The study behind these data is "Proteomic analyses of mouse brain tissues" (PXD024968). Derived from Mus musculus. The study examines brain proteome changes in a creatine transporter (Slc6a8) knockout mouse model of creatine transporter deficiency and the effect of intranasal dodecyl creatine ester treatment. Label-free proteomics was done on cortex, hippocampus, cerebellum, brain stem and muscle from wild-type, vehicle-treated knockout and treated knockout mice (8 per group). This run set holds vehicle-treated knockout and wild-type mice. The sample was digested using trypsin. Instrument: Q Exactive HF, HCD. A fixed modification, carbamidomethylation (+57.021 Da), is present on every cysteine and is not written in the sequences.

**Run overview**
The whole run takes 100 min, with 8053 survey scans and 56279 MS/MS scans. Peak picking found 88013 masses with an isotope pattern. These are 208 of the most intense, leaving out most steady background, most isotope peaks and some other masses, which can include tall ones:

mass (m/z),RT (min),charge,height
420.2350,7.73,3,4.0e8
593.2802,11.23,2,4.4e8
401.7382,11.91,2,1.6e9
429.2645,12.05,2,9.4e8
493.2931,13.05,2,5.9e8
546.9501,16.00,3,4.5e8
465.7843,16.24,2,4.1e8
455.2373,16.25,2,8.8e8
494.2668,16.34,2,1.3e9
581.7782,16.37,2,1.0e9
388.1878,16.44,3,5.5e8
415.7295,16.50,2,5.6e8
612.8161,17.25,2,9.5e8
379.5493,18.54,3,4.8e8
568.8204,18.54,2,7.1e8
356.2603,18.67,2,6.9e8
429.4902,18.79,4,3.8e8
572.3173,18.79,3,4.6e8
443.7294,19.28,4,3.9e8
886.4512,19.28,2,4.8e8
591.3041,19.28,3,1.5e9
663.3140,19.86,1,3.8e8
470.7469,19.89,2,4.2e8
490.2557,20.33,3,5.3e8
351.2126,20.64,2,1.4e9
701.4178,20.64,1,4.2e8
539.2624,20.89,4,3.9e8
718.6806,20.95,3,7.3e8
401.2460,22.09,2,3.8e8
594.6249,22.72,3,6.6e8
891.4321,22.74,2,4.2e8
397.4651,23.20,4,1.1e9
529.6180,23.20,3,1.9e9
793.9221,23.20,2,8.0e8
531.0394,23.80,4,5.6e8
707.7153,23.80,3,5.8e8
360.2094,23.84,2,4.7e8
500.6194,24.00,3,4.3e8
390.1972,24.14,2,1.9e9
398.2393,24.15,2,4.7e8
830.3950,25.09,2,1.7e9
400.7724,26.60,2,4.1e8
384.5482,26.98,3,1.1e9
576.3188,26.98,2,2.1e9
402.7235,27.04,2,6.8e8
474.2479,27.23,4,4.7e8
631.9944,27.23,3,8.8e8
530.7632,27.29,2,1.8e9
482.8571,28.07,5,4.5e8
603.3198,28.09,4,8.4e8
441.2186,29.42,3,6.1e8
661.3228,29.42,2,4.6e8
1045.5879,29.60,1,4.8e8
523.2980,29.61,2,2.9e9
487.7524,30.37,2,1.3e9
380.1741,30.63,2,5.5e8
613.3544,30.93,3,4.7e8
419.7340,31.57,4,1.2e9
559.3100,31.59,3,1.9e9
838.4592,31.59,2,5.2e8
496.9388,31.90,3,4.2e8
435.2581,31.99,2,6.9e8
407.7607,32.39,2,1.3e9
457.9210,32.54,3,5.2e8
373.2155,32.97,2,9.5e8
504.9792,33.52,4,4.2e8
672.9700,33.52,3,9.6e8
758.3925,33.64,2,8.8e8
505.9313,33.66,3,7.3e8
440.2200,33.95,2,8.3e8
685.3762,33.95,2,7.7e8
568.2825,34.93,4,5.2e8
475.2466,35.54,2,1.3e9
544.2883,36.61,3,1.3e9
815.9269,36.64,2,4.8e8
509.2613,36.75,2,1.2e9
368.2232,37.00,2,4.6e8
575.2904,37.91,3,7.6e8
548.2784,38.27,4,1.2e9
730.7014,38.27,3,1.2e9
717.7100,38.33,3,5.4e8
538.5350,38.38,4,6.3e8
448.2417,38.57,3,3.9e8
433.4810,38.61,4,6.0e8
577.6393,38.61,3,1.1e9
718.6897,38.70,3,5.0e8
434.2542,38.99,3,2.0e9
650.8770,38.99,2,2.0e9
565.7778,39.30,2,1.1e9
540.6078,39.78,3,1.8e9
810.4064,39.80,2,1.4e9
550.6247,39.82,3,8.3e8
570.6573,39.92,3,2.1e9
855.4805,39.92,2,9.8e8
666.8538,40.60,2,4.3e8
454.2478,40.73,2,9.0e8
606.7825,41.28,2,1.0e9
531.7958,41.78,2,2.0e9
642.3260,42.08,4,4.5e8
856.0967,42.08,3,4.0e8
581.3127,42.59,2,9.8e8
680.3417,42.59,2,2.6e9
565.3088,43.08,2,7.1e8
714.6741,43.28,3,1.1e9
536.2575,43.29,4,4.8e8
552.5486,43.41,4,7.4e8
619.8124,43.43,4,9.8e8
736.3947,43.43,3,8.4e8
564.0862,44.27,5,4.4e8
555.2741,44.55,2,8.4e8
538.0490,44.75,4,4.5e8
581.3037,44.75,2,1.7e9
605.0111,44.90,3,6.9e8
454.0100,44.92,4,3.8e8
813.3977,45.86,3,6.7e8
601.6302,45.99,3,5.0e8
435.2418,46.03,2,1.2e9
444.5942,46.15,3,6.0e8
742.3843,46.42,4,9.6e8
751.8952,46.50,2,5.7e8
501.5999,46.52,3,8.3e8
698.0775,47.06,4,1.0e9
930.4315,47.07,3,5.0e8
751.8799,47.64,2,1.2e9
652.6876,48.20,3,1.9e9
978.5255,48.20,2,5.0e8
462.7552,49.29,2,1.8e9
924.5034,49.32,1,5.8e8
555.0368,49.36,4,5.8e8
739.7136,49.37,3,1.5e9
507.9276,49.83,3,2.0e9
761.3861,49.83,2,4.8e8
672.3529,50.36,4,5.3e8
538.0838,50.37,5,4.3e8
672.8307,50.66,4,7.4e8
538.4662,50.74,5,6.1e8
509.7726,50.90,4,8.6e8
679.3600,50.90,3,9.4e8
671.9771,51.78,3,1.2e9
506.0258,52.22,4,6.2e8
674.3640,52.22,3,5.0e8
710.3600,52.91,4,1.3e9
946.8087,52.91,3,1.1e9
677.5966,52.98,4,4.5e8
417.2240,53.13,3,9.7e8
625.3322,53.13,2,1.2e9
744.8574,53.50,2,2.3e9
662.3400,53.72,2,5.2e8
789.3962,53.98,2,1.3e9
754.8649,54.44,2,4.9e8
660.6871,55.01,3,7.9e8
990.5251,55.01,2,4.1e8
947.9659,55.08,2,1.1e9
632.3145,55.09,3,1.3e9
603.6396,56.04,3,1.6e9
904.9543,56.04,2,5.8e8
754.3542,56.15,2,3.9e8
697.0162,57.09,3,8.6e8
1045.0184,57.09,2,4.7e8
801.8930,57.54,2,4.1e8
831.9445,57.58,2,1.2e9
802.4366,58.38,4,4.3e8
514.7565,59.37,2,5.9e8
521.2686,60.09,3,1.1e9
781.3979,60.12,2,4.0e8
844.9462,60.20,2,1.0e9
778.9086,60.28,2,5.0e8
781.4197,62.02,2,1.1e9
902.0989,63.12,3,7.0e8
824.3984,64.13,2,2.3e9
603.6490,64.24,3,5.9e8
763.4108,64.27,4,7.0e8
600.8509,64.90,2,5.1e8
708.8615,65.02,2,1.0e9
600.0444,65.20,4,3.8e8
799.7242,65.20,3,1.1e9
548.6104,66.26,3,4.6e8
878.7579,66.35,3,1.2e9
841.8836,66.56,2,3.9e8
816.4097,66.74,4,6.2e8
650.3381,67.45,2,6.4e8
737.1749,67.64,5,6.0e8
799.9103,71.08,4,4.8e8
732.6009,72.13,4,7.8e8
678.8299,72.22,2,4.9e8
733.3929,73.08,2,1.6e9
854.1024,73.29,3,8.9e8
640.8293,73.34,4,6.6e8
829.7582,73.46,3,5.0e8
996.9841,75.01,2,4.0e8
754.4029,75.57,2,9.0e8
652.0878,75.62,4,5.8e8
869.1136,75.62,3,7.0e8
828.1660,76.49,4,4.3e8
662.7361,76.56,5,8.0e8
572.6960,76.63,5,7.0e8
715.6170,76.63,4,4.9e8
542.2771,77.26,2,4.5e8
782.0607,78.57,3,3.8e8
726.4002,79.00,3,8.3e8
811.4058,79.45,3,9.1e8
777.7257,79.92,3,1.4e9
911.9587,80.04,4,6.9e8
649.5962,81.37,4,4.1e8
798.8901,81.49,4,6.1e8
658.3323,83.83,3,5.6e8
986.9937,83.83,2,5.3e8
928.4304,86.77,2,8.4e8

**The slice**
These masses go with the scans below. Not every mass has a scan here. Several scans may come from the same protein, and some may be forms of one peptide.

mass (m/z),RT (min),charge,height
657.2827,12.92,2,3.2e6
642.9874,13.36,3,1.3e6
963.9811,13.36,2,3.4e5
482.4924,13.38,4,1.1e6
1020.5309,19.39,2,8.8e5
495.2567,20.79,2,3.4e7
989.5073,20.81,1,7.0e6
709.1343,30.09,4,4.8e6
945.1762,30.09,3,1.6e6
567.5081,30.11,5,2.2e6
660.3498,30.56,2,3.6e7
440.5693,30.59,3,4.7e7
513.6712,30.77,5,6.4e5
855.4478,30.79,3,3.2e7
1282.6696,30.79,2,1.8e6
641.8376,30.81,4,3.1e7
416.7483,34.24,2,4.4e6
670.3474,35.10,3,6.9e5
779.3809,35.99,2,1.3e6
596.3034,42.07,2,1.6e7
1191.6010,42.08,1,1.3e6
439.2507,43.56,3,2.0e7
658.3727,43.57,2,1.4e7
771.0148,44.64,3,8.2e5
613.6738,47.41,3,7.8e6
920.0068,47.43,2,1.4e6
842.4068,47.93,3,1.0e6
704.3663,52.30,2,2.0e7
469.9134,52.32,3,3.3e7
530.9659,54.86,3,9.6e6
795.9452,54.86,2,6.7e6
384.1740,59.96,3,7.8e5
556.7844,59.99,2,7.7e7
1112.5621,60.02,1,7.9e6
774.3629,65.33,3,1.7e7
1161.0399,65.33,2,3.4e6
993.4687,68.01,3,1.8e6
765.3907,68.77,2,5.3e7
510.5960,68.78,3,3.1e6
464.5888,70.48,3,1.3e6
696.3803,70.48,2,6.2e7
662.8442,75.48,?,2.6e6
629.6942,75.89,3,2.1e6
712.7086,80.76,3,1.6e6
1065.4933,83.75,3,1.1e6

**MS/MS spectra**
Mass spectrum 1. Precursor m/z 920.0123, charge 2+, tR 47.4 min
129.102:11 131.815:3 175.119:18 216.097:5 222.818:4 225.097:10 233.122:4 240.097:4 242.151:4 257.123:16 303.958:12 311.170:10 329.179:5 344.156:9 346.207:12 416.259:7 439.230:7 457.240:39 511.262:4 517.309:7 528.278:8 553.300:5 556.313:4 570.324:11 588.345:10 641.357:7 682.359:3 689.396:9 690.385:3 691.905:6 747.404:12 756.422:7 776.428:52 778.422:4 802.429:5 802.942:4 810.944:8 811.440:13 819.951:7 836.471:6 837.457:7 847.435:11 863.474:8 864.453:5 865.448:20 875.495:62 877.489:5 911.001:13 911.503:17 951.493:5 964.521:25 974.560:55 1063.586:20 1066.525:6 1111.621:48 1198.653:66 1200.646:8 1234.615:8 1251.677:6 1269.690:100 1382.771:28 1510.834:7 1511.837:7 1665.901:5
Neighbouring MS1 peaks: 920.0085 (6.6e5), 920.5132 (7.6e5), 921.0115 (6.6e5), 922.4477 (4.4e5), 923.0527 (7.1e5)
Likeliest peptide: LSQQIASHVVSTATQLR, high, 99%
Source protein: Reticulon-2 (Rtn2, O70622)
Fragment matches:
1269.690  y12
1198.653  y11
875.495  y8
974.560  y9
776.428  y7
1111.621  y10
457.240  b4
1382.771  y13
964.521  b9
865.448  b8
1063.586  b10
175.119  y1
911.503  p-NH3++
257.123  internal QQ
811.440  y15-NH3++
911.001  p-H2O++
747.404  y14-NH3++
570.324  b5
847.435  b8-H2O
311.170  b3-H2O
588.345  y5
225.097  internal SH
344.156  internal SQQ
689.396  y6
863.474  y16++
810.944  y15-H2O++
837.457  a8
1511.837  y14 isotope
641.357  b6
819.951  y15++
439.230  b4-H2O
517.309  y4
416.259  y3
1510.834  y14
1251.677  b12
329.179  b3
216.097  internal SQ
553.300  b5-NH3
242.151  internal QI
556.313  y10++

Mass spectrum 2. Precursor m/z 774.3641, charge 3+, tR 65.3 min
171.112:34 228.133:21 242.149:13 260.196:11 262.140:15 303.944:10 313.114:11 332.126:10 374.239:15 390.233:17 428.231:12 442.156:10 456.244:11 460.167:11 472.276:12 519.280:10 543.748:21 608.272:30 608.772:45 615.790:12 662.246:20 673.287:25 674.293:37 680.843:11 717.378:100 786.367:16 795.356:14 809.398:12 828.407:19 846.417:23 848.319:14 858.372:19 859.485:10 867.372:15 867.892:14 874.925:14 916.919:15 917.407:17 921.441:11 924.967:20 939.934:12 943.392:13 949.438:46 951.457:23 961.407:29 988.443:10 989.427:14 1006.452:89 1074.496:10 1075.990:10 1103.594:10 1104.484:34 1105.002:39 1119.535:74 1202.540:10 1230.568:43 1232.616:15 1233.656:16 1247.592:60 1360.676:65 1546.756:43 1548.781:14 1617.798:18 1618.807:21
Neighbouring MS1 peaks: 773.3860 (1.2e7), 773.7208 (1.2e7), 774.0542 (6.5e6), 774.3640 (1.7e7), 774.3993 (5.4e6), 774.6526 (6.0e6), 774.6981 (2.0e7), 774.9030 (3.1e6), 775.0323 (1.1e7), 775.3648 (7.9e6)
Likeliest peptide: IGGSEEMAWLQICEPTEKDK, high, 99%
Source protein: Myomesin 2 (Myom2, Q14BI5)
Fragment matches:
717.378  y6
1006.452  y8
1119.535  y9
1360.676  y11
1247.592  y10
1230.568  y10-NH3
1546.756  y12
171.112  b2
961.407  b9
846.417  y7
228.133  b3
1618.807  y13 isotope
828.407  y7-H2O
1617.798  y13
390.233  y3
262.140  y2
989.427  y8-NH3
874.925  y14++
943.392  b9-H2O
242.149  internal LQ
809.398  y13++
615.790  y10-NH3++
428.231  internal WLQ
680.843  y11++
456.244  internal PTEK
988.443  y8-H2O
1074.496  b10
1202.540  b11
519.280  y4
332.126  internal EMA
1075.990  y18++

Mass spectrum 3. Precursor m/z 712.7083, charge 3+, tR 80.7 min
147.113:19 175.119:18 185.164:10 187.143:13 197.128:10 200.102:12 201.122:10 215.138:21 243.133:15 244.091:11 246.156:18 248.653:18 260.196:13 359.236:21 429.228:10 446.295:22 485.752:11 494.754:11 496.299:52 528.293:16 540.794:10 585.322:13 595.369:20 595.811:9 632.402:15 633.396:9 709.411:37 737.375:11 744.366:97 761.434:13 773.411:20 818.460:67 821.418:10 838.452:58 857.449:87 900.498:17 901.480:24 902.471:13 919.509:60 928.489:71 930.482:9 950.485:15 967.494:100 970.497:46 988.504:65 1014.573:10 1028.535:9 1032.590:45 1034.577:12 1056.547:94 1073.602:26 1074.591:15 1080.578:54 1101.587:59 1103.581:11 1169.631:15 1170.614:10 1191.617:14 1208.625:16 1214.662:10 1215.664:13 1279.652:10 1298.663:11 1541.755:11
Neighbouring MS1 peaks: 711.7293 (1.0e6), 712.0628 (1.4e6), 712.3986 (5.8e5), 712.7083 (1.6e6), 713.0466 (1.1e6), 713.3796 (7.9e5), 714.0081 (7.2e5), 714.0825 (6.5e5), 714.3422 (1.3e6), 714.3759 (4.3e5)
Likeliest peptide: [Gln->pyro-Glu]-QRFLSELAQLEENVHLAR, high, 99%
Source protein: Myomesin 2 (Myom2, Q14BI5)
Fragment matches:
967.494  y8
744.366  b6
1056.547  b9
857.449  b7
928.489  b8
838.452  y7
1080.578  y9
496.299  y4
709.411  y6
359.236  y3
215.138  internal EL-CO
595.369  y5
175.119  y1
246.156  y2
248.653  y4++
900.498  a8
1208.625  y10
528.293  b4
243.133  internal EL
1169.631  b10
1191.617  y10-NH3
585.322  b10++
200.102  internal AQ
1298.663  b11
1541.755  b13
244.091  internal EN
821.418  y7-NH3
201.122  internal LS
429.228  b7++
540.794  y9++
595.811  y10-H2O++
Looks chimeric with: STTLRVDQSILTGESVSVIK, 3+, precursor 711.73. Ions: y1 147.113, y2 260.196, y4 446.295, b7 773.411, y8 818.460, y9 919.509, b9 988.504, y10 1032.590, b10 1101.587

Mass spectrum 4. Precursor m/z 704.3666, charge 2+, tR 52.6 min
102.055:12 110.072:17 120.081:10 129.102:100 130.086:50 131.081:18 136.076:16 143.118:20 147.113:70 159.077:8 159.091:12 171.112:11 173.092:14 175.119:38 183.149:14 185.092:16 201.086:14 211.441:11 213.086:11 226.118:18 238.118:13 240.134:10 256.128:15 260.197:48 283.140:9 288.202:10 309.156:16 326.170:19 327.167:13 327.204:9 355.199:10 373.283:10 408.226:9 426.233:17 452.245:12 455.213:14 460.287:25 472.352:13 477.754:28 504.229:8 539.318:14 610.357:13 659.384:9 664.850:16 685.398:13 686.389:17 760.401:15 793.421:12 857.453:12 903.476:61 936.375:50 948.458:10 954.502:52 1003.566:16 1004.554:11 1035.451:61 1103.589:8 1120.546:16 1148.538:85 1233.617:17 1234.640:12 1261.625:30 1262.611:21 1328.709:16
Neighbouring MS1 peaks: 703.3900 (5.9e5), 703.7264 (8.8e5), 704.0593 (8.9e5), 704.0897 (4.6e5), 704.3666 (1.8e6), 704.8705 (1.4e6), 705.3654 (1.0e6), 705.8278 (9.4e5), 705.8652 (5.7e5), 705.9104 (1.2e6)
Likeliest peptide: AEWYRDDVLLK, high, 99%
Source protein: Myomesin 2 (Myom2, Q14BI5)
Fragment matches:
129.102  y1-H2O
1148.538  b9
147.113  y1
1035.451  b8
130.086  y1-NH3
936.375  b7
260.197  y2
1261.625  b10
136.076  imm. Y
1120.546  a9
1003.566  y8-H2O
173.092  a2
201.086  b2
472.352  y4
102.055  imm. E
159.091  imm. W
1004.554  y8-NH3
373.283  y3
Looks chimeric with: GLPSAVALAPQTVPVEKDTSK, 3+, precursor 703.39. Ions: b2 171.112, b4 355.199, b5 426.233, y8 903.476, y10 1103.589, y12 1328.709

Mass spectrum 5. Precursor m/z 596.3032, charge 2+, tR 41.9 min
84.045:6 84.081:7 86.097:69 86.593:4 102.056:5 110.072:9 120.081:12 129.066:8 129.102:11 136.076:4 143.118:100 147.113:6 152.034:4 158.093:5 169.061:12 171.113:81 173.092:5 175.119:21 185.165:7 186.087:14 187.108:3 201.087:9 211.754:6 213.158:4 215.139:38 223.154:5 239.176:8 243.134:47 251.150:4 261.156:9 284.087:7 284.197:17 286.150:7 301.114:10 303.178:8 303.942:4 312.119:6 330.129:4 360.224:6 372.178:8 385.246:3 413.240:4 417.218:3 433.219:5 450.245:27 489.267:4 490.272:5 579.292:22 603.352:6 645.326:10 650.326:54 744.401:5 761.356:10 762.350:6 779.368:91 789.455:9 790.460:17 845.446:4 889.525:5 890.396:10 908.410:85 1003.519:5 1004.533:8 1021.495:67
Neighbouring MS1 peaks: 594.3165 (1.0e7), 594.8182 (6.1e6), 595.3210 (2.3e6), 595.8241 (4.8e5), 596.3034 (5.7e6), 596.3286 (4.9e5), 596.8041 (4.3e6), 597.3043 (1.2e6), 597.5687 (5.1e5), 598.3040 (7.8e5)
Likeliest peptide: AVLEEAEFQR, high, 99%
Source protein: Myomesin 2 (Myom2, Q14BI5)
Fragment matches:
143.118  a2
779.368  y6
908.410  y7
171.113  b2
86.097  imm. L/I
1021.495  y8
650.326  y5
243.134  internal LE
215.139  internal LE-CO
450.245  y3
579.292  y4
175.119  y1
284.197  b3
120.081  imm. F
761.356  y6-H2O
890.396  y7-H2O
201.087  internal EA
372.178  internal LEE
303.178  y2
185.165  internal VL-CO
286.150  y2-NH3
312.119  internal EEA-H2O
84.045  imm. E-H2O
173.092  internal EA-CO
102.056  imm. E
158.093  y1-NH3
433.219  y3-NH3
330.129  internal EEA
213.158  internal VL
413.240  b4
385.246  a4

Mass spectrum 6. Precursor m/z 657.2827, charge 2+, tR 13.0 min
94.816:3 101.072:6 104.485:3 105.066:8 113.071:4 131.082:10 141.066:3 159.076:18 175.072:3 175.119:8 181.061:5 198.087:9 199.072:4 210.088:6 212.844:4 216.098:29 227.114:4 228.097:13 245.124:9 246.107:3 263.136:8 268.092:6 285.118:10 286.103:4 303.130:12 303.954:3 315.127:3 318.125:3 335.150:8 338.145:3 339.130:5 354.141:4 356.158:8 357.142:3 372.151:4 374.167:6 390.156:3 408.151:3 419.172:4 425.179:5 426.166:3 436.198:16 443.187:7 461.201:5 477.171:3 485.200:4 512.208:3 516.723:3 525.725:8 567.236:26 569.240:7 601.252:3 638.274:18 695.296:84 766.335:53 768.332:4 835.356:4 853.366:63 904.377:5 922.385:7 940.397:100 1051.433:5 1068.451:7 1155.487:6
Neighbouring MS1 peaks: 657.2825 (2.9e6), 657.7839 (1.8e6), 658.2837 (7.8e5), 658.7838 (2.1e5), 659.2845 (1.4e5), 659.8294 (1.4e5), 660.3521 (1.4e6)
Likeliest peptide: ASSQSSAGAMTCR, high, 99%
Source protein: Myomesin 2 (Myom2, Q14BI5)
Fragment matches:
940.397  y9
695.296  y6
853.366  y8
766.335  y7
216.098  internal SQ
567.236  y4
159.076  b2
638.274  y5
436.198  y3
228.097  b3-H2O
303.130  internal SSQ
285.118  internal SSQ-H2O
131.082  a2
198.087  internal SQ-H2O
525.725  y10-H2O++
175.119  y1
335.150  y2
356.158  b4-H2O
1068.451  y10
569.240  y11-H2O++
443.187  b5-H2O
922.385  y9-H2O
101.072  imm. Q
1155.487  y11
374.167  b4
1051.433  y10-NH3
461.201  b5
419.172  y3-NH3
835.356  y8-H2O
175.072  internal SS
601.252  b7-H2O
141.066  b2-H2O
318.125  y2-NH3
246.107  b3
357.142  b4-NH3

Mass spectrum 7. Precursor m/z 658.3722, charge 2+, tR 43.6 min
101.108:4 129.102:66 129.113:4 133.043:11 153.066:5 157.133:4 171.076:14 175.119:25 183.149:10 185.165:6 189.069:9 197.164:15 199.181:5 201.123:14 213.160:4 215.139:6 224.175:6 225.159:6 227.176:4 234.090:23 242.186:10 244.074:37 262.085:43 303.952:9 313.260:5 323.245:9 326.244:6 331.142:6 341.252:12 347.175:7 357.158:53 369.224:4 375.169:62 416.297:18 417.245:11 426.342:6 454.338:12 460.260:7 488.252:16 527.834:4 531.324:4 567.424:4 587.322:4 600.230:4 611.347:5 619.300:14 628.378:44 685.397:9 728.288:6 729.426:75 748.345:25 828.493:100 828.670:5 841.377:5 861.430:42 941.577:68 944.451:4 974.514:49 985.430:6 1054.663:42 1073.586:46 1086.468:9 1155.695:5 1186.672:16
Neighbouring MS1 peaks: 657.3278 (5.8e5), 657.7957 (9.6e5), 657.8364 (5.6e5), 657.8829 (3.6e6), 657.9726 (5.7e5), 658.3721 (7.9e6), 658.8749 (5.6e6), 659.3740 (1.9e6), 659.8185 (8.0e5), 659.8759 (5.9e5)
Likeliest peptide: CTLLVTPDLKR, high, 99%
Source protein: Myomesin 2 (Myom2, Q14BI5)
Fragment matches:
828.493  y7
729.426  y6
941.577  y8
375.169  b3
357.158  b3-H2O
628.378  y5
262.085  b2
1054.663  y9
244.074  b2-H2O
175.119  y1
234.090  a2
416.297  y3
488.252  b4
201.123  internal VT
133.043  a1
242.186  internal LK
460.260  a4
347.175  a3
215.139  internal TL
185.165  internal LV-CO
326.244  internal LLV
199.181  internal LL-CO
611.347  y5-NH3
531.324  y4
101.108  imm. K
213.160  internal LV
527.834  y9++
129.113  imm. R
227.176  internal LL
587.322  b5

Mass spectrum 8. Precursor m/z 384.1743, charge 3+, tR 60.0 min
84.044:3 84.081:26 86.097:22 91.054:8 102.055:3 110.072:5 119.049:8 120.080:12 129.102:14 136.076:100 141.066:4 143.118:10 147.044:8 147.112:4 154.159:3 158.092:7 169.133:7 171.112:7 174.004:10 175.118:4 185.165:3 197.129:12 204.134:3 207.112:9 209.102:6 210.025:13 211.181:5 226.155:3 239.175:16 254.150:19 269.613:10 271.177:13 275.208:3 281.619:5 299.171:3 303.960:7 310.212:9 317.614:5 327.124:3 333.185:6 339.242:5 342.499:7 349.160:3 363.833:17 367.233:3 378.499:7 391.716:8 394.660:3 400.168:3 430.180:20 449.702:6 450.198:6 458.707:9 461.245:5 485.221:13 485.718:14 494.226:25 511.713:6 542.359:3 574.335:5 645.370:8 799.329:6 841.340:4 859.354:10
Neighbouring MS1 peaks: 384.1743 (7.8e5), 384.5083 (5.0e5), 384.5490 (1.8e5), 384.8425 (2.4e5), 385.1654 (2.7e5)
Likeliest peptide: none found

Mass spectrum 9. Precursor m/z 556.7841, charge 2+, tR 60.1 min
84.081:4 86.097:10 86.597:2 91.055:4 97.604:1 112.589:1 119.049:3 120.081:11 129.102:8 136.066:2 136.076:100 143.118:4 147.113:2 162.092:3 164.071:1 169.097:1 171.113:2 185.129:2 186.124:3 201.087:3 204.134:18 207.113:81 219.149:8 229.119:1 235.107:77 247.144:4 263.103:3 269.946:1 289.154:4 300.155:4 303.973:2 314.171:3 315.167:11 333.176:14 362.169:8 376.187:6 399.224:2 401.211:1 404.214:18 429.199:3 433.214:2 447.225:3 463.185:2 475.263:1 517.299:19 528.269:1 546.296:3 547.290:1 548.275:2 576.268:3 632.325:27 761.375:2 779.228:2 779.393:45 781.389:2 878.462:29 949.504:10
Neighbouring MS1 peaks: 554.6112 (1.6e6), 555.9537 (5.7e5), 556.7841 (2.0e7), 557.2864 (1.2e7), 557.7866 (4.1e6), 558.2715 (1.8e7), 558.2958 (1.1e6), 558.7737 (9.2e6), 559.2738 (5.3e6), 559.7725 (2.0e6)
Likeliest peptide: YAVFDLAEGK, high, 99%
Source protein: Myomesin 2 (Myom2, Q14BI5)
Fragment matches:
136.076  imm. Y
207.113  a2
235.107  b2
779.393  y7
878.462  y8
632.325  y6
517.299  y5
204.134  y2
404.214  y4
333.176  y3
120.081  imm. F
315.167  y3-H2O
86.097  imm. L/I
949.504  y9
362.169  internal VFD
219.149  internal VF-CO
129.102  y1-H2O
376.187  internal FDL
300.155  internal DLA
143.118  internal AV-CO
247.144  internal VF
84.081  imm. K-NH3
447.225  internal FDLA
186.124  y2-H2O
429.199  internal DLAE
201.087  internal AE
263.103  internal FD
314.171  internal LAE
171.113  internal AV
147.113  y1
548.275  p-NH3++
185.129  internal LA
229.119  internal DL

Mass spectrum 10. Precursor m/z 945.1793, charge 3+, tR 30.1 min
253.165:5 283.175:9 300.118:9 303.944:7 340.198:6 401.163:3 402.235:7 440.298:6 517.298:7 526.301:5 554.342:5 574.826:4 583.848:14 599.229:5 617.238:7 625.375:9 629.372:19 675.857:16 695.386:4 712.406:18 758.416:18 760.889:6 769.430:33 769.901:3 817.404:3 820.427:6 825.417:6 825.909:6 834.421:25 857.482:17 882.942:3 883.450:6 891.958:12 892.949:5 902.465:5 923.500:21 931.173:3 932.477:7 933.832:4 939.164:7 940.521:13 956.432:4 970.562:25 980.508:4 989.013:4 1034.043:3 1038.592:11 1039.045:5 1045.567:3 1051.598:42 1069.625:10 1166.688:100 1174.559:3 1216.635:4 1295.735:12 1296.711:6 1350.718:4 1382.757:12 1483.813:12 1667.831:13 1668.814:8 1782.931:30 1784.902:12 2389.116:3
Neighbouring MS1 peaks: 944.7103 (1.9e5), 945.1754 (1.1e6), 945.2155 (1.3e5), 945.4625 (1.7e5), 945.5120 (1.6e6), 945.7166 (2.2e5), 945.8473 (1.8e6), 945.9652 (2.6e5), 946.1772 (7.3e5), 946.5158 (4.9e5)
Likeliest peptide: IRAVNASGPGKPSDTSEPVLVEARPGTK, high, 99%
Source protein: Myomesin 2 (Myom2, Q14BI5)
Fragment matches:
1166.688  y11
1051.598  b11
769.430  b8
1782.931  y17
970.562  y9
834.421  b17++
923.500  b10
629.372  y6
712.406  b7
758.416  y7
857.482  y8
675.857  b14++
583.848  y11++
1667.831  b17
891.958  y17++
1382.757  y13
1295.735  y12
1483.813  y14
1069.625  y10
625.375  b6
300.118  internal PSD
283.175  internal PGK
1668.814  y16-NH3
939.164  p-H2O+++
402.235  y4
932.477  b19++
617.238  internal PSDTSE
517.298  b11-H2O++
825.417  b17-H2O++
883.450  y17-NH3++
825.909  b17-NH3++
340.198  internal GPGK
760.889  b16-H2O++
440.298  b4
526.301  b11++
253.165  b2-NH3
554.342  b5
989.013  b20++
1350.718  b14
980.508  b20-NH3++
1216.635  b24++
695.386  b7-NH3
574.826  b12++
882.942  b18++
769.901  b16++
401.163  internal PSDT

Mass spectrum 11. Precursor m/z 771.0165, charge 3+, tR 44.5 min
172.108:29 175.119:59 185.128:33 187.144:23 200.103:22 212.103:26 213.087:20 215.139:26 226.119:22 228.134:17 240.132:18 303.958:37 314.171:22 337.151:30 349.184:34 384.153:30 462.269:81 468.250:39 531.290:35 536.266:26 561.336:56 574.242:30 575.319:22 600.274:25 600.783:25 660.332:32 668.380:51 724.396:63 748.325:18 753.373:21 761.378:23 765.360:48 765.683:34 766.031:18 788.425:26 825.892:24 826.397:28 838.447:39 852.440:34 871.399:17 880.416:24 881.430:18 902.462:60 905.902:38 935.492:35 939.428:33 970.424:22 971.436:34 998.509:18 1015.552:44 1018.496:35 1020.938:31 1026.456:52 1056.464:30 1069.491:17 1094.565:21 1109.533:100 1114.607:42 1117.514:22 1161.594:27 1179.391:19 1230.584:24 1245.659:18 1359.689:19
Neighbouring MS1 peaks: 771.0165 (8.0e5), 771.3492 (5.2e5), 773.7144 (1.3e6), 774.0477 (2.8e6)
Likeliest peptide: QAATECMCNMVLNKEVQER, high, 99%
Source protein: Protein unc-45 homolog B (Unc45b, Q8CGY6)
Fragment matches:
902.462  y7
175.119  y1
1015.552  y8
1114.607  y9
905.902  y14++
531.290  y4
660.332  y5
1020.938  y16++
1056.464  y17++
172.108  a2
826.397  y13++ isotope
788.425  y6
825.892  y13++
970.424  y15++
200.103  b2
1359.689  y11
1179.391  b10-H2O
998.509  y8-NH3
1245.659  y10

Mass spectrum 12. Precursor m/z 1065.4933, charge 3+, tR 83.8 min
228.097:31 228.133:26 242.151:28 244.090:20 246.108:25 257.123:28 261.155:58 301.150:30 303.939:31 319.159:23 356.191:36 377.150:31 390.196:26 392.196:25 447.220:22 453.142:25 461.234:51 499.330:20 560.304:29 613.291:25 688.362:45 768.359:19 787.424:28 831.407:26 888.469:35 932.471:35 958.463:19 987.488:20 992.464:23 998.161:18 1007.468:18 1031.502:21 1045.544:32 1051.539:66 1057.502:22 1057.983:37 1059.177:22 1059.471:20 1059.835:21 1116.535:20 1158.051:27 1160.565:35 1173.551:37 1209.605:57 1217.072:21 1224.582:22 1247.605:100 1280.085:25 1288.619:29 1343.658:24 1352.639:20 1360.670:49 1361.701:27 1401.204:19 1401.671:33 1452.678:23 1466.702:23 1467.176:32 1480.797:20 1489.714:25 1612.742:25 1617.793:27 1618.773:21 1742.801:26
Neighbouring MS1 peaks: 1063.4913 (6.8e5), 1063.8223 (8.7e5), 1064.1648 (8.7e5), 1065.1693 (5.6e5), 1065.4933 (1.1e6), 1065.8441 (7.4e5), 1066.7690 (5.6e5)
Likeliest peptide: STGMIEMVMDRFTIEN[Deamidated]EGTYTVQIQDGK, very low, 35%
Source protein: Myomesin 2 (Myom2, Q14BI5), if the peptide is right
Fragment matches:
1051.539  y9
1209.605  y11
688.362  y6
1173.551  y20++
888.469  y8
228.097  b3-H2O
377.150  b4
301.150  y3-H2O
560.304  y5
1288.619  y22++
787.424  y7
1280.085  y22-NH3++
1612.742  b14
246.108  b3
319.159  y3
447.220  y4
1059.835  p-NH3+++
1059.471  p-H2O+++

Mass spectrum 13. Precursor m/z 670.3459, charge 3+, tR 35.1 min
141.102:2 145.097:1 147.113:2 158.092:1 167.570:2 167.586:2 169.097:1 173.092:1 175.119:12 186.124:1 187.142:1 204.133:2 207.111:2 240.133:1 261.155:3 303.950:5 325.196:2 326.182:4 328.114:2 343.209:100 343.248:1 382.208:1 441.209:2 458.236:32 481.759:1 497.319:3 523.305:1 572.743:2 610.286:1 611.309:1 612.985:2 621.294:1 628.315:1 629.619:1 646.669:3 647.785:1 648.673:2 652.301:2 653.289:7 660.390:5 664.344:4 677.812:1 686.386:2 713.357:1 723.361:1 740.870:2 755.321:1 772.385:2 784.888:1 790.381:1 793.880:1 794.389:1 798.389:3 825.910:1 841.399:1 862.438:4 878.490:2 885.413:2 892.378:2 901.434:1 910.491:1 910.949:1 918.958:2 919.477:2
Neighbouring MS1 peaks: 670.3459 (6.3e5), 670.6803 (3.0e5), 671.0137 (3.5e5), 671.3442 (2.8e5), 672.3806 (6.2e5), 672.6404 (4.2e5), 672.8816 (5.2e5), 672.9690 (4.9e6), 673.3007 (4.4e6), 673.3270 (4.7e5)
Likeliest peptide: ATLKDDRGQDVSVLEVGGK with a sodium ion in place of a proton (+21.982 Da) (unlocalised), low, 40%
Source protein: Myomesin 2 (Myom2, Q14BI5), if the peptide is right
Fragment matches:
862.438  y16++
664.344  p-H2O+++
798.389  y15++
261.155  y3
646.669  y18+++
918.958  y17++
612.985  y17+++
204.133  y2
740.870  y14++
147.113  y1
173.092  b2
145.097  a2
186.124  y2-H2O

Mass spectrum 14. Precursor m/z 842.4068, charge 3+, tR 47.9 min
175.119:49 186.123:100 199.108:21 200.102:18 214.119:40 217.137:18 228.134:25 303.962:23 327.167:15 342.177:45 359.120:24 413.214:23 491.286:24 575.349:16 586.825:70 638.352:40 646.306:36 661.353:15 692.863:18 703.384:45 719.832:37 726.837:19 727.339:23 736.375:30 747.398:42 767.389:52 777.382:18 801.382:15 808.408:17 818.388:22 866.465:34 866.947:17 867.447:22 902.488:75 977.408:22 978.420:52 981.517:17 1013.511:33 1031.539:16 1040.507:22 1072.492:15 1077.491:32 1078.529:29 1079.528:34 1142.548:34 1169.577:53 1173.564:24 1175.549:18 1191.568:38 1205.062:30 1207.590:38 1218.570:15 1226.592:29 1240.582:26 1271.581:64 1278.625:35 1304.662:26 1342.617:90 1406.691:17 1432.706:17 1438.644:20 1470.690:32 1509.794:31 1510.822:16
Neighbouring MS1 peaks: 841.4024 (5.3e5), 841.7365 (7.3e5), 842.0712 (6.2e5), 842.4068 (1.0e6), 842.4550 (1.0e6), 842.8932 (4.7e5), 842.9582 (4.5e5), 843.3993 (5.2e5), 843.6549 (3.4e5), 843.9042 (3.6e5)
Likeliest peptide: IGGSEEM[Oxidation]AWLQICEPTEKDKGK with an M+3 precursor, medium, 80% or IGGSEEMAW[Oxidation]LQICEPTEKDKGK with an M+3 precursor, very low, 10%
Source protein: Myomesin 2 (Myom2, Q14BI5)
Fragment matches, assuming the first:
186.123  y2-H2O
902.488  y8
978.420  b9 isotope
1191.568  y10
1013.511  y9-H2O
1205.062  y21++
1304.662  y11
228.134  b3
1173.564  y10-H2O
977.408  b9
1432.706  y12
575.349  y5
1031.539  y9
1218.570  b11
1072.492  b10-H2O

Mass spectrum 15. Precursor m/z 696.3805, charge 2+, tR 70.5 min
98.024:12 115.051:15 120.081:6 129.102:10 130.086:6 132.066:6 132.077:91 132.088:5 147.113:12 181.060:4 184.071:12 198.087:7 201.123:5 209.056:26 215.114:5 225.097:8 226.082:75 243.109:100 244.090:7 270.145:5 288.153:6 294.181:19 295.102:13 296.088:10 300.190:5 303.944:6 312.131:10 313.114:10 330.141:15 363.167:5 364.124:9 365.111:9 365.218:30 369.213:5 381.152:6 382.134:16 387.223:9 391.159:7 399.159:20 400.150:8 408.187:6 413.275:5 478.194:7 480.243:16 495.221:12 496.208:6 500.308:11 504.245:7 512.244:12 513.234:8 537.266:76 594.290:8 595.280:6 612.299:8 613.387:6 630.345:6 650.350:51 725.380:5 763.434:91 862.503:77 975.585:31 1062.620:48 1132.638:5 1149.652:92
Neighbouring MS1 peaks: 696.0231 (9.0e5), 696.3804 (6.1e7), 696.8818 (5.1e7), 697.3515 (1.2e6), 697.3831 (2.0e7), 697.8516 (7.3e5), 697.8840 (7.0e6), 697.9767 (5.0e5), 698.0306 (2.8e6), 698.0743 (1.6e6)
Likeliest peptide: NQSSLVLIGDAFK, high, 99%
Source protein: Myomesin 2 (Myom2, Q14BI5)
Fragment matches:
243.109  b2
1149.652  y11
763.434  y7
862.503  y8
537.266  y5
226.082  b2-NH3
650.350  y6
1062.620  y10
975.585  y9
365.218  y3
399.159  b4-H2O
294.181  y2
480.243  y4
330.141  b3
512.244  b5-H2O
147.113  y1
129.102  y1-H2O
313.114  b3-NH3
312.131  b3-H2O
387.223  internal SSLV
513.234  b5-NH3
225.097  b2-H2O
612.299  b6-NH3
400.150  b4-NH3
391.159  internal GDAF
130.086  y1-NH3
120.081  imm. F
288.153  internal SSL
270.145  internal SSL-H2O
300.190  internal SLV
215.114  a2
725.380  b7-NH3
413.275  internal SLVL
201.123  internal SL

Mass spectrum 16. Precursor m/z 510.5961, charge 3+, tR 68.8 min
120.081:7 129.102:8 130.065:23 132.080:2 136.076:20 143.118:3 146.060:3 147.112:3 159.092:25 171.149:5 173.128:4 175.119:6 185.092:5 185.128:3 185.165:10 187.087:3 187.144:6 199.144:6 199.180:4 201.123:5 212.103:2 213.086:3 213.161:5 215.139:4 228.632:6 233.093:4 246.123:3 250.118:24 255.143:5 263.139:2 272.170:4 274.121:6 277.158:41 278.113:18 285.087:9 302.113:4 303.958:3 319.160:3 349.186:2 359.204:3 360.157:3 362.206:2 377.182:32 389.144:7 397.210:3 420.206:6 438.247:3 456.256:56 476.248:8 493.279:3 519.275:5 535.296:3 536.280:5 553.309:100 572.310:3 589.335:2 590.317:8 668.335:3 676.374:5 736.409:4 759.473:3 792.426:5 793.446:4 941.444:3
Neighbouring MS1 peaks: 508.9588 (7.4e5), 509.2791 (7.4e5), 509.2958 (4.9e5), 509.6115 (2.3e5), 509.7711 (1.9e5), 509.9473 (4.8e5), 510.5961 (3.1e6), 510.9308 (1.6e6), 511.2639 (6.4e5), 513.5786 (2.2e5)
Likeliest peptide: NYVVLSWDPPSPR, high, 99%
Source protein: Myomesin 2 (Myom2, Q14BI5)
Fragment matches:
553.309  y5
456.256  y4
277.158  y5++
377.182  b3
159.092  imm. W
250.118  a2
136.076  imm. Y
278.113  b2
476.248  b4
389.144  internal SWD
228.632  y4++
199.144  internal VV
274.121  internal SW
175.119  y1
201.123  internal LS
185.092  internal PS
255.143  y2-NH3
536.280  y5-NH3
171.149  internal VV-CO
302.113  internal WD
272.170  y2
173.128  internal LS-CO
213.086  internal DP
246.123  internal SW-CO
359.204  y3
438.247  y4-H2O
941.444  y8
360.157  b3-NH3
668.335  y6
535.296  y5-H2O
572.310  b5-NH3
589.335  b5
362.206  internal YVV
349.186  a3
263.139  internal YV
Looks chimeric with: VIQYFATIAVTGDK, 3+, precursor 509.28. Ions: y1 147.112, b2 213.161, y3 319.160, y4 420.206, y5 519.275, y6 590.317

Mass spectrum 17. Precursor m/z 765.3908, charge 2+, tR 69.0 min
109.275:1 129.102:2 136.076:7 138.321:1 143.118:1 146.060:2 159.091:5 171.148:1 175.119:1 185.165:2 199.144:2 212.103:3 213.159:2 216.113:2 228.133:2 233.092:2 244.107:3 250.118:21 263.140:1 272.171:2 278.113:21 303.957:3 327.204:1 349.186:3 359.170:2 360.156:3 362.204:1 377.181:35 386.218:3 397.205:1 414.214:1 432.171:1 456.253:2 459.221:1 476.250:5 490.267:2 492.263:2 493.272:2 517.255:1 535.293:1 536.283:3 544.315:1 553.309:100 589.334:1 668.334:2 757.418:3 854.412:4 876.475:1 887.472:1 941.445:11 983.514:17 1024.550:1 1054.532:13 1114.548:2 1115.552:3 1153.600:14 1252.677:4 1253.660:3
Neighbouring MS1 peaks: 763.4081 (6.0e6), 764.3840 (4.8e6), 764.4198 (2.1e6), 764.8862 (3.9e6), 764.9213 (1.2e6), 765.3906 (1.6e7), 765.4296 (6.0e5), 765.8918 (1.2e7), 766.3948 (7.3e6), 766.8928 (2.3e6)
The same neutral mass as scan 16, in a different charge state and at about the same time. The peaks in common include scan 16's b4, b5, y1, y2, y4, y5, y6 and y8.
Likeliest peptide: NYVVLSWDPPSPR, high, 99%
Source protein: Myomesin 2 (Myom2, Q14BI5)
Fragment matches:
553.309  y5
377.181  b3
250.118  a2
278.113  b2
1153.600  y10
1054.532  y9
941.445  y8
136.076  imm. Y
476.250  b4
159.091  imm. W
1252.677  y11
854.412  y7
360.156  b3-NH3
536.283  y5-NH3
349.186  a3
185.165  internal VL-CO
272.171  y2
668.334  y6
199.144  internal VV
359.170  b3-H2O
456.253  y4
213.159  internal VL
263.140  internal YV
589.334  b5
535.293  y5-H2O
175.119  y1
171.148  internal VV-CO
362.204  internal YVV
459.221  b4-NH3

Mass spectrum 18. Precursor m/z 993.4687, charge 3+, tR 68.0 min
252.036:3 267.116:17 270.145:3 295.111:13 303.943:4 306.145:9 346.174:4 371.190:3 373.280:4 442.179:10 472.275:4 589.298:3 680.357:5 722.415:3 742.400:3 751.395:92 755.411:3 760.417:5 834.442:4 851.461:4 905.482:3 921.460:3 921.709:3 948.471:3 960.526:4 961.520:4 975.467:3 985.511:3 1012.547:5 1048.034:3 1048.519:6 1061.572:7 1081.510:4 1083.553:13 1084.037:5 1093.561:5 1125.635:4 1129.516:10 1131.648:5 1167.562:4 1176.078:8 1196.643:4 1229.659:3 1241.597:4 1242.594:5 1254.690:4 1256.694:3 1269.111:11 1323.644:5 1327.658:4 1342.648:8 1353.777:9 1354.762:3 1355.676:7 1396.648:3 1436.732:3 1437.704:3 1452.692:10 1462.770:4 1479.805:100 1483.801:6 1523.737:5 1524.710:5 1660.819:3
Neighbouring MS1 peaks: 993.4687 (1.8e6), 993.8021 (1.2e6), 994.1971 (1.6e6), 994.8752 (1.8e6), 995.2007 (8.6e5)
Likeliest peptide: M[Oxidation]FFGEGQASLSFSHLNKDDEGLYTLR, fairly high, 90%
Source protein: Myomesin 2 (Myom2, Q14BI5)
Fragment matches:
267.116  a2
1083.553  y19++
295.111  b2
1269.111  y23++
442.179  b3
1342.648  y24++
1176.078  y21++
1323.644  y11
1167.562  y21-NH3++
834.442  y7-NH3
851.461  y7
1081.510  y9
722.415  y6
1436.732  y12
1660.819  y14
1048.034  y18++
948.471  y8-H2O

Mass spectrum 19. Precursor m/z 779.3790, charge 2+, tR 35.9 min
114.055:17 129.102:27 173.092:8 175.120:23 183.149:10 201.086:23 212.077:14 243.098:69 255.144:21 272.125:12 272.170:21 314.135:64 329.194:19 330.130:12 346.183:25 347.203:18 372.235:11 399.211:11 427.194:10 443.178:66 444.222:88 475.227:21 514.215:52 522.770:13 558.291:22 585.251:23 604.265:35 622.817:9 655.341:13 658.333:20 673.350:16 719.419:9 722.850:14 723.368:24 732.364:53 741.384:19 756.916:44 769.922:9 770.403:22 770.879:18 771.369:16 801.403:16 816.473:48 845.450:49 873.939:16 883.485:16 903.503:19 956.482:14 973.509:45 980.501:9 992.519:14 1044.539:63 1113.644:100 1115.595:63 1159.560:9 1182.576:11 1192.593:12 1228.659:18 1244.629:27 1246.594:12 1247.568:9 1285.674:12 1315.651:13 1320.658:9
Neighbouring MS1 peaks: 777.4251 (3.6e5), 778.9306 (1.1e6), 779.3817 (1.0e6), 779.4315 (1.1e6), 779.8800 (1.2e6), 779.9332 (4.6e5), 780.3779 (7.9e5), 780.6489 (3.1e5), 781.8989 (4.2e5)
Likeliest peptide: [Acetyl]-AEAEAAQLKEEGNR, high, 99%
Source protein: Protein unc-45 homolog B (Unc45b, Q8CGY6)
Fragment matches:
243.098  b2
443.178  b4
314.135  b3
1115.595  y10
1044.539  y9
732.364  y6
514.215  b5
845.450  y7
973.509  y8
604.265  y5
1244.629  y11
346.183  y3
201.086  internal EA
175.120  y1
585.251  b6
558.291  y10++
475.227  y4
658.333  y12++
114.055  b1
956.482  y8-NH3
722.850  y13++
1315.651  y12
522.770  y9++
330.130  internal EAE
272.125  internal AEA
622.817  y11++
Looks chimeric with: TARDPISPPGPPVPR, 2+, precursor 778.93. Ions: b2 173.092, y2 272.170, b3 329.194, b4 444.222, y7 719.419, b7 741.384, y8 816.473, y9 903.503, b10 992.519, y11 1113.644

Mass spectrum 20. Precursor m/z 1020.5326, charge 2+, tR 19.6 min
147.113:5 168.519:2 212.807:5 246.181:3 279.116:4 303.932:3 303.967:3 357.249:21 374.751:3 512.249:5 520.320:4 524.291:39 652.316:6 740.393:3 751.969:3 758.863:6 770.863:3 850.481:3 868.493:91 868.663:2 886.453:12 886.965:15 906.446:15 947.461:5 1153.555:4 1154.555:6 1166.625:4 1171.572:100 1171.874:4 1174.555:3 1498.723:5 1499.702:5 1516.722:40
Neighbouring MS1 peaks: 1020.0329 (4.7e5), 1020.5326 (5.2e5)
Likeliest peptide: unidentified

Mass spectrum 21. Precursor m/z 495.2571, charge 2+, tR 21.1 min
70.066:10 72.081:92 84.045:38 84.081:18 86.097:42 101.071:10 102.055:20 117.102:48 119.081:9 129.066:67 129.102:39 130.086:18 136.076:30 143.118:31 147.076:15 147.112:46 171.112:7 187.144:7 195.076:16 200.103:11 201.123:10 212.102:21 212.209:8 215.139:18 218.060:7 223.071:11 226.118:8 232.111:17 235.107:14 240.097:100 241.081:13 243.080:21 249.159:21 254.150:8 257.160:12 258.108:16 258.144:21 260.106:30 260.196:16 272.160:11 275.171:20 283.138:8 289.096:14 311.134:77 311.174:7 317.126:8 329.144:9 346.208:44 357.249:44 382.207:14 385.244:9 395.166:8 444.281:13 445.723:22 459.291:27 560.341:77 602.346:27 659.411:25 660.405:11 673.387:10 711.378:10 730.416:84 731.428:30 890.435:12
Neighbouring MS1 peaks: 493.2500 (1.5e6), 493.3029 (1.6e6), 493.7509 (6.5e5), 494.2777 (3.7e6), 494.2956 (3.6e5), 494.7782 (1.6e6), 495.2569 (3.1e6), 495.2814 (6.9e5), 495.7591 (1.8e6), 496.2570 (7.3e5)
Likeliest peptide: VCGASASPLK, high, 99%
Source protein: Myomesin 2 (Myom2, Q14BI5)
Fragment matches:
72.081  imm. V
147.112  y1
357.249  y3
86.097  imm. L/I
129.102  y1-H2O
260.106  b2
602.346  y6
445.723  y9++
249.159  y5-H2O++
84.081  imm. K-NH3
130.086  y1-NH3
232.111  a2
260.196  y2
289.096  internal CGA
444.281  y4
890.435  y9
673.387  y7
70.066  imm. P
317.126  b3
Looks chimeric with: EQAVTLAQK, 2+, precursor 494.28. Ions: b2 258.108, y2 275.171, b3 329.144, y3 346.208, y4 459.291, y5 560.341, y6 659.411

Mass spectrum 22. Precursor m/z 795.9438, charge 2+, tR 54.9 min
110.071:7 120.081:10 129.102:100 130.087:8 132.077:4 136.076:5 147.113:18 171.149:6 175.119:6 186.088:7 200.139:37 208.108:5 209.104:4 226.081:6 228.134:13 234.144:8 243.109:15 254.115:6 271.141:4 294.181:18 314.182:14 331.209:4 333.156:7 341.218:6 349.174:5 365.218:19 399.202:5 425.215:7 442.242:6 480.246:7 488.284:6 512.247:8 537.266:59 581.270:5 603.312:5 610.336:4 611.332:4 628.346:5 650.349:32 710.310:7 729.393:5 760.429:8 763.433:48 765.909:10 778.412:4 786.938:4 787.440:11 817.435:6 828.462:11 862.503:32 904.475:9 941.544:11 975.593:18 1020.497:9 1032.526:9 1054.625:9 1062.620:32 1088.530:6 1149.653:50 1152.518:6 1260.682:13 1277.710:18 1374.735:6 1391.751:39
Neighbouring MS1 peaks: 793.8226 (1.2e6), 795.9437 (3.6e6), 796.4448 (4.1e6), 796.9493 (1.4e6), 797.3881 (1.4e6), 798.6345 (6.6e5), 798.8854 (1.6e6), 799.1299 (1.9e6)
Against scan 15, the neutral mass is about 199.13 Da heavier. Recurring here: that scan's y4, y5, y6, y7, y8, y9, y10 and y11. Shifted by that mass: that scan's b2 to 442.242 (b4 here).
Likeliest peptide: AKNQSSLVLIGDAFK, high, 99%
Source protein: Myomesin 2 (Myom2, Q14BI5)
Fragment matches:
129.102  y1-H2O
537.266  y5
1149.653  y11
763.433  y7
1391.751  y13
200.139  b2
650.349  y6
1062.620  y10
862.503  y8
365.218  y3
1277.710  y12
975.593  y9
147.113  y1
294.181  y2
243.109  internal NQ
314.182  b3
1260.682  y12-NH3
941.544  b9
828.462  b8
787.440  p-NH3++
120.081  imm. F
1054.625  b10
512.247  b5-NH3
760.429  y14++
130.087  y1-NH3
480.246  y4
425.215  b4-NH3
1374.735  y13-NH3
442.242  b4
729.393  b7
786.938  p-H2O++

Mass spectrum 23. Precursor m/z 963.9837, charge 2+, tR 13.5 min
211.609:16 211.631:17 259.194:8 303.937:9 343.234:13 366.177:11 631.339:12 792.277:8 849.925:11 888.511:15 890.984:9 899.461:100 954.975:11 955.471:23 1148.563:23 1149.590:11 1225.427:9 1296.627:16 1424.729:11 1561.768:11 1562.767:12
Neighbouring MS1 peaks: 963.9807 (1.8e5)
Likeliest peptide: EVHHKNWHEVNSSPVK, fairly high, 90%
Source protein: Myomesin 2 (Myom2, Q14BI5)
Fragment matches:
899.461  y15++
955.471  p-NH3++
1296.627  b10
343.234  y3
631.339  b5
954.975  p-H2O++
366.177  b3
849.925  y14++
1424.729  y12

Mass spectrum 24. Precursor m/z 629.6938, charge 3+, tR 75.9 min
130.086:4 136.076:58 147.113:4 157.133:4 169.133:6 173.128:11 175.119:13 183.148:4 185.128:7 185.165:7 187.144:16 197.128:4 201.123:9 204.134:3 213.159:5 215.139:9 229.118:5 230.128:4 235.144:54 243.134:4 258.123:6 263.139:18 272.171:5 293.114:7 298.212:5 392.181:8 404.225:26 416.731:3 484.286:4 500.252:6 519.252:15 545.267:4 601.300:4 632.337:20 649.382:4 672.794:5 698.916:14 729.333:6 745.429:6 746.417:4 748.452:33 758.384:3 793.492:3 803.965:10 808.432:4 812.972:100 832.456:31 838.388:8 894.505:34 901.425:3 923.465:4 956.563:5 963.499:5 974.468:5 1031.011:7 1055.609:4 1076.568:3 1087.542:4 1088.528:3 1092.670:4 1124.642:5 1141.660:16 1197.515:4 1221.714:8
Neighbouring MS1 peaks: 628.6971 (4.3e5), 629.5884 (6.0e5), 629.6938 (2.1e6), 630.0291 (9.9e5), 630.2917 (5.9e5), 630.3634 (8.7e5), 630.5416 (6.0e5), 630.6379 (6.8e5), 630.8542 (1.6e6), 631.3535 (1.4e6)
Likeliest peptide: VYEVVRPLVSLLDTQR, high, 99%
Source protein: Protein unc-45 homolog B (Unc45b, Q8CGY6)
Fragment matches:
812.972  y14++
136.076  imm. Y
235.144  a2
894.505  y15++
748.452  y13++
832.456  y7
404.225  y3
632.337  y5
263.139  b2
1141.660  y10
519.252  y4
698.916  y12++
175.119  y1
173.128  internal SL-CO
803.965  y14-H2O++
201.123  internal SL
392.181  b3
293.114  internal YE
185.165  internal LV-CO
1124.642  b10-H2O
213.159  internal LV
956.563  b8
229.118  internal EV
649.382  y11++
746.417  b6
484.286  internal EVVR
416.731  y7++

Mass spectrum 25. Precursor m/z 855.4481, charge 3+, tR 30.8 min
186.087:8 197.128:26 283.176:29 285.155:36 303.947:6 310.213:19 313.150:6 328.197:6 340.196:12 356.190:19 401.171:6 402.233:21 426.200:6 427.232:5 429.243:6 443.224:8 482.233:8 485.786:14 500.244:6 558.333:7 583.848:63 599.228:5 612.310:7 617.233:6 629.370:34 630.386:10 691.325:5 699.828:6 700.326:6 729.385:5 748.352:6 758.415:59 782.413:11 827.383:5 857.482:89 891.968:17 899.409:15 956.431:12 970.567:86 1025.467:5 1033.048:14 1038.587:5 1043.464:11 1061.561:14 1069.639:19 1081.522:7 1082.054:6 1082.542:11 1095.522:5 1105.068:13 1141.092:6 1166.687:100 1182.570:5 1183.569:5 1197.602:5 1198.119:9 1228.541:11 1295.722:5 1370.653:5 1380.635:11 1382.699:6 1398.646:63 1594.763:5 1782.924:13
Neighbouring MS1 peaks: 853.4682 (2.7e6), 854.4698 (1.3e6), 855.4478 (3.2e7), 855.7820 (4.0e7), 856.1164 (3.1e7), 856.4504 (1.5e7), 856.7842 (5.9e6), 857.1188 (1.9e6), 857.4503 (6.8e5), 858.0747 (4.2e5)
Relative to scan 10, the neutral mass is about 269.19 Da lighter. Recurring here: that scan's y8, y9, y10, y11, y11++, y12, y17 and y17++. Moved by the same mass: that scan's b5 to 285.155 (b3 here), b6 to 356.190 (b4 here), b7 to 443.224 (b5 here), b8 to 500.244 (b6 here), b11 to 782.413 (b9 here).
Likeliest peptide: AVNASGPGKPSDTSEPVLVEARPGTK, high, 99%
Source protein: Myomesin 2 (Myom2, Q14BI5)
Fragment matches:
1166.687  y11
857.482  y8
970.567  y9
583.848  y11++
1398.646  b15
758.415  y7
285.155  b3
629.370  y6
283.176  internal PGK
197.128  internal PV
402.233  y4
1069.639  y10
310.213  internal PVL
356.190  b4
891.968  y17++
1061.561  y21++
1033.048  y20++
485.786  y9++
1105.068  y22++
1782.924  y17
340.196  internal GPGK
782.413  b9
1380.635  b15-H2O
186.087  internal NA
443.224  b5
482.233  b6-H2O
1081.522  b12
558.333  y5
500.244  b6
313.150  internal ASGP
429.243  y8++
426.200  b5-NH3
748.352  b16++
1082.054  b22++
700.326  b15++ isotope
328.197  a4
699.828  b15++
1295.722  y12
1183.569  b13 isotope
1197.602  y24++
1594.763  b17
1182.570  b13
1370.653  a15

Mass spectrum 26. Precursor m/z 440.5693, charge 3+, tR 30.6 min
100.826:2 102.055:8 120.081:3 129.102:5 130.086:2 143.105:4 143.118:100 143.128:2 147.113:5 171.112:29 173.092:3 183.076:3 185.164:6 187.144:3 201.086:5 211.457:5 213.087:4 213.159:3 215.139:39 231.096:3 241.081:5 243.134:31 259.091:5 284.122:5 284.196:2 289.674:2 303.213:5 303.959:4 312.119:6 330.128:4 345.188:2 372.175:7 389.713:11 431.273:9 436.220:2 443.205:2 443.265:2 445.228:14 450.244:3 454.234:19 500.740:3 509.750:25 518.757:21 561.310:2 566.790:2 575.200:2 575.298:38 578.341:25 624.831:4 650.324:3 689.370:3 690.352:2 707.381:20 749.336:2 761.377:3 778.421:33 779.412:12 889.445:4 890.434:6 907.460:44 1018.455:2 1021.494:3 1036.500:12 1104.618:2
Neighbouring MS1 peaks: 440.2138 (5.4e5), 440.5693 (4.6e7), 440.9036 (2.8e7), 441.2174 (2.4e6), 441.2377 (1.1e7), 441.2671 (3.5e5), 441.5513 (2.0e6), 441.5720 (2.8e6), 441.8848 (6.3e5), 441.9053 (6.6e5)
Against scan 5, the neutral mass is about 128.09 Da heavier. Shared peaks include that scan's b2 and b3. Moved by the same mass: scan 5's y1 to 303.213 (y2 here), y2 to 431.273 (y3 here), y3 to 578.341 (y4 here), y4 to 707.381 (y5 here), y5 to 778.421 (y6 here).
Likeliest peptide: AVLEEAEFQRK, high, 99%
Source protein: Myomesin 2 (Myom2, Q14BI5)
Fragment matches:
143.118  a2
907.460  y7
215.139  internal LE-CO
575.298  y9++
778.421  y6
243.134  internal LE
171.112  b2
578.341  y4
509.750  y8-H2O++
518.757  y8++
707.381  y5
454.234  y7++
445.228  y7-H2O++
1036.500  y8
389.713  y6++
431.273  y3
102.055  imm. E
372.175  internal LEE
890.434  y7-NH3
312.119  internal EEA-H2O
185.164  internal VL-CO
201.086  internal EA
241.081  internal EE-H2O
147.113  y1
259.091  internal EE
303.213  y2
129.102  y1-H2O
624.831  y10++
330.128  internal EEA
689.370  y5-H2O
120.081  imm. F
213.159  internal VL
183.076  internal EA-H2O
231.096  internal EE-CO
173.092  internal EA-CO
130.086  y1-NH3
284.196  b3
690.352  y5-NH3
561.310  y4-NH3
289.674  y4++
566.790  y9-NH3++
345.188  y5-H2O++

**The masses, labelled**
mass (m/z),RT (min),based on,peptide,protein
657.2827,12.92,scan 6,ASSQSSAGAMTCR,Myom2
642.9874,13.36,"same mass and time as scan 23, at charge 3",EVHHKNWHEVNSSPVK,Myom2
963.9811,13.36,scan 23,EVHHKNWHEVNSSPVK,Myom2
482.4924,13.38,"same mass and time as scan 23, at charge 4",EVHHKNWHEVNSSPVK,Myom2
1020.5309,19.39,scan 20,unlabelled,-
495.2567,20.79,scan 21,VCGASASPLK,Myom2
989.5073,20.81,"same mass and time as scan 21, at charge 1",VCGASASPLK,Myom2
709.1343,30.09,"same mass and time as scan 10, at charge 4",IRAVNASGPGKPSDTSEPVLVEARPGTK,Myom2
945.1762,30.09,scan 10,IRAVNASGPGKPSDTSEPVLVEARPGTK,Myom2
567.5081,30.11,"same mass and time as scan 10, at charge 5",IRAVNASGPGKPSDTSEPVLVEARPGTK,Myom2
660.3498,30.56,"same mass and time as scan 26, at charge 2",AVLEEAEFQRK,Myom2
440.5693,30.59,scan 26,AVLEEAEFQRK,Myom2
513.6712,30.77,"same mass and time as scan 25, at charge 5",AVNASGPGKPSDTSEPVLVEARPGTK,Myom2
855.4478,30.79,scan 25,AVNASGPGKPSDTSEPVLVEARPGTK,Myom2
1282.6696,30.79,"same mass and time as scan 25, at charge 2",AVNASGPGKPSDTSEPVLVEARPGTK,Myom2
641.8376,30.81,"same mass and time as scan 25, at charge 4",AVNASGPGKPSDTSEPVLVEARPGTK,Myom2
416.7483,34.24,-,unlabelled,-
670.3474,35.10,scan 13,"ATLKDDRGQDVSVLEVGGK and a sodium ion in place of a proton (+21.982 Da), position not fixed by the fragments (only a guess)","Myom2, if the peptide is right"
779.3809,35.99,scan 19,[Acetyl]-AEAEAAQLKEEGNR,Unc45b
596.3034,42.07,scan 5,AVLEEAEFQR,Myom2
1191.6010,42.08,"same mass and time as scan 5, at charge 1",AVLEEAEFQR,Myom2
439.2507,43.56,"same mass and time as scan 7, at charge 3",CTLLVTPDLKR,Myom2
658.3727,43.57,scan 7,CTLLVTPDLKR,Myom2
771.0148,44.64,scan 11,QAATECMCNMVLNKEVQER,Unc45b
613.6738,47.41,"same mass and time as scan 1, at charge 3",LSQQIASHVVSTATQLR,Rtn2
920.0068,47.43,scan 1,LSQQIASHVVSTATQLR,Rtn2
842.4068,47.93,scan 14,IGGSEEM[Oxidation]AWLQICEPTEKDKGK with an M+3 precursor (site uncertain),Myom2
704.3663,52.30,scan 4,AEWYRDDVLLK,Myom2
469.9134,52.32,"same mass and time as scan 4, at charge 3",AEWYRDDVLLK,Myom2
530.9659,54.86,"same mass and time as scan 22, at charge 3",AKNQSSLVLIGDAFK,Myom2
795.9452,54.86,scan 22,AKNQSSLVLIGDAFK,Myom2
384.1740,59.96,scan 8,unlabelled,-
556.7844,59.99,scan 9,YAVFDLAEGK,Myom2
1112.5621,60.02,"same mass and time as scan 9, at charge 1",YAVFDLAEGK,Myom2
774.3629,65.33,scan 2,IGGSEEMAWLQICEPTEKDK,Myom2
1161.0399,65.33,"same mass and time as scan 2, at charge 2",IGGSEEMAWLQICEPTEKDK,Myom2
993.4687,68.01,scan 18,M[Oxidation]FFGEGQASLSFSHLNKDDEGLYTLR,Myom2
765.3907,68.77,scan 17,NYVVLSWDPPSPR,Myom2
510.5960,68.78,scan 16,NYVVLSWDPPSPR,Myom2
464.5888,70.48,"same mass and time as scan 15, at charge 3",NQSSLVLIGDAFK,Myom2
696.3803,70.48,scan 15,NQSSLVLIGDAFK,Myom2
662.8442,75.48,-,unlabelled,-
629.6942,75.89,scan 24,VYEVVRPLVSLLDTQR,Unc45b
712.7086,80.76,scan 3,[Gln->pyro-Glu]-QRFLSELAQLEENVHLAR,Myom2
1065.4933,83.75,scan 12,STGMIEMVMDRFTIEN[Deamidated]EGTYTVQIQDGK (only a guess),"Myom2, if the peptide is right"

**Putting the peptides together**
- Scans 2, 3, 4, 5, 6, 7, 9, 10, 14, 15, 16, 17, 18, 21, 22, 23, 25 and 26: 17 peptides of Myomesin 2 (Myom2, Q14BI5). These scans cover residues 57-69, 102-119, 299-309, 314-324, 331-356, 525-537, 570-579, 751-766, 887-914, 1097-1122, 1230-1239 and 1279-1300 of its 1463 residues. Scans 12 and 13 may belong here too.
- Scans 11, 19 and 24: 3 peptides of Protein unc-45 homolog B (Unc45b, Q8CGY6). These scans cover residues 2-15, 716-731 and 779-797 of its 931 residues.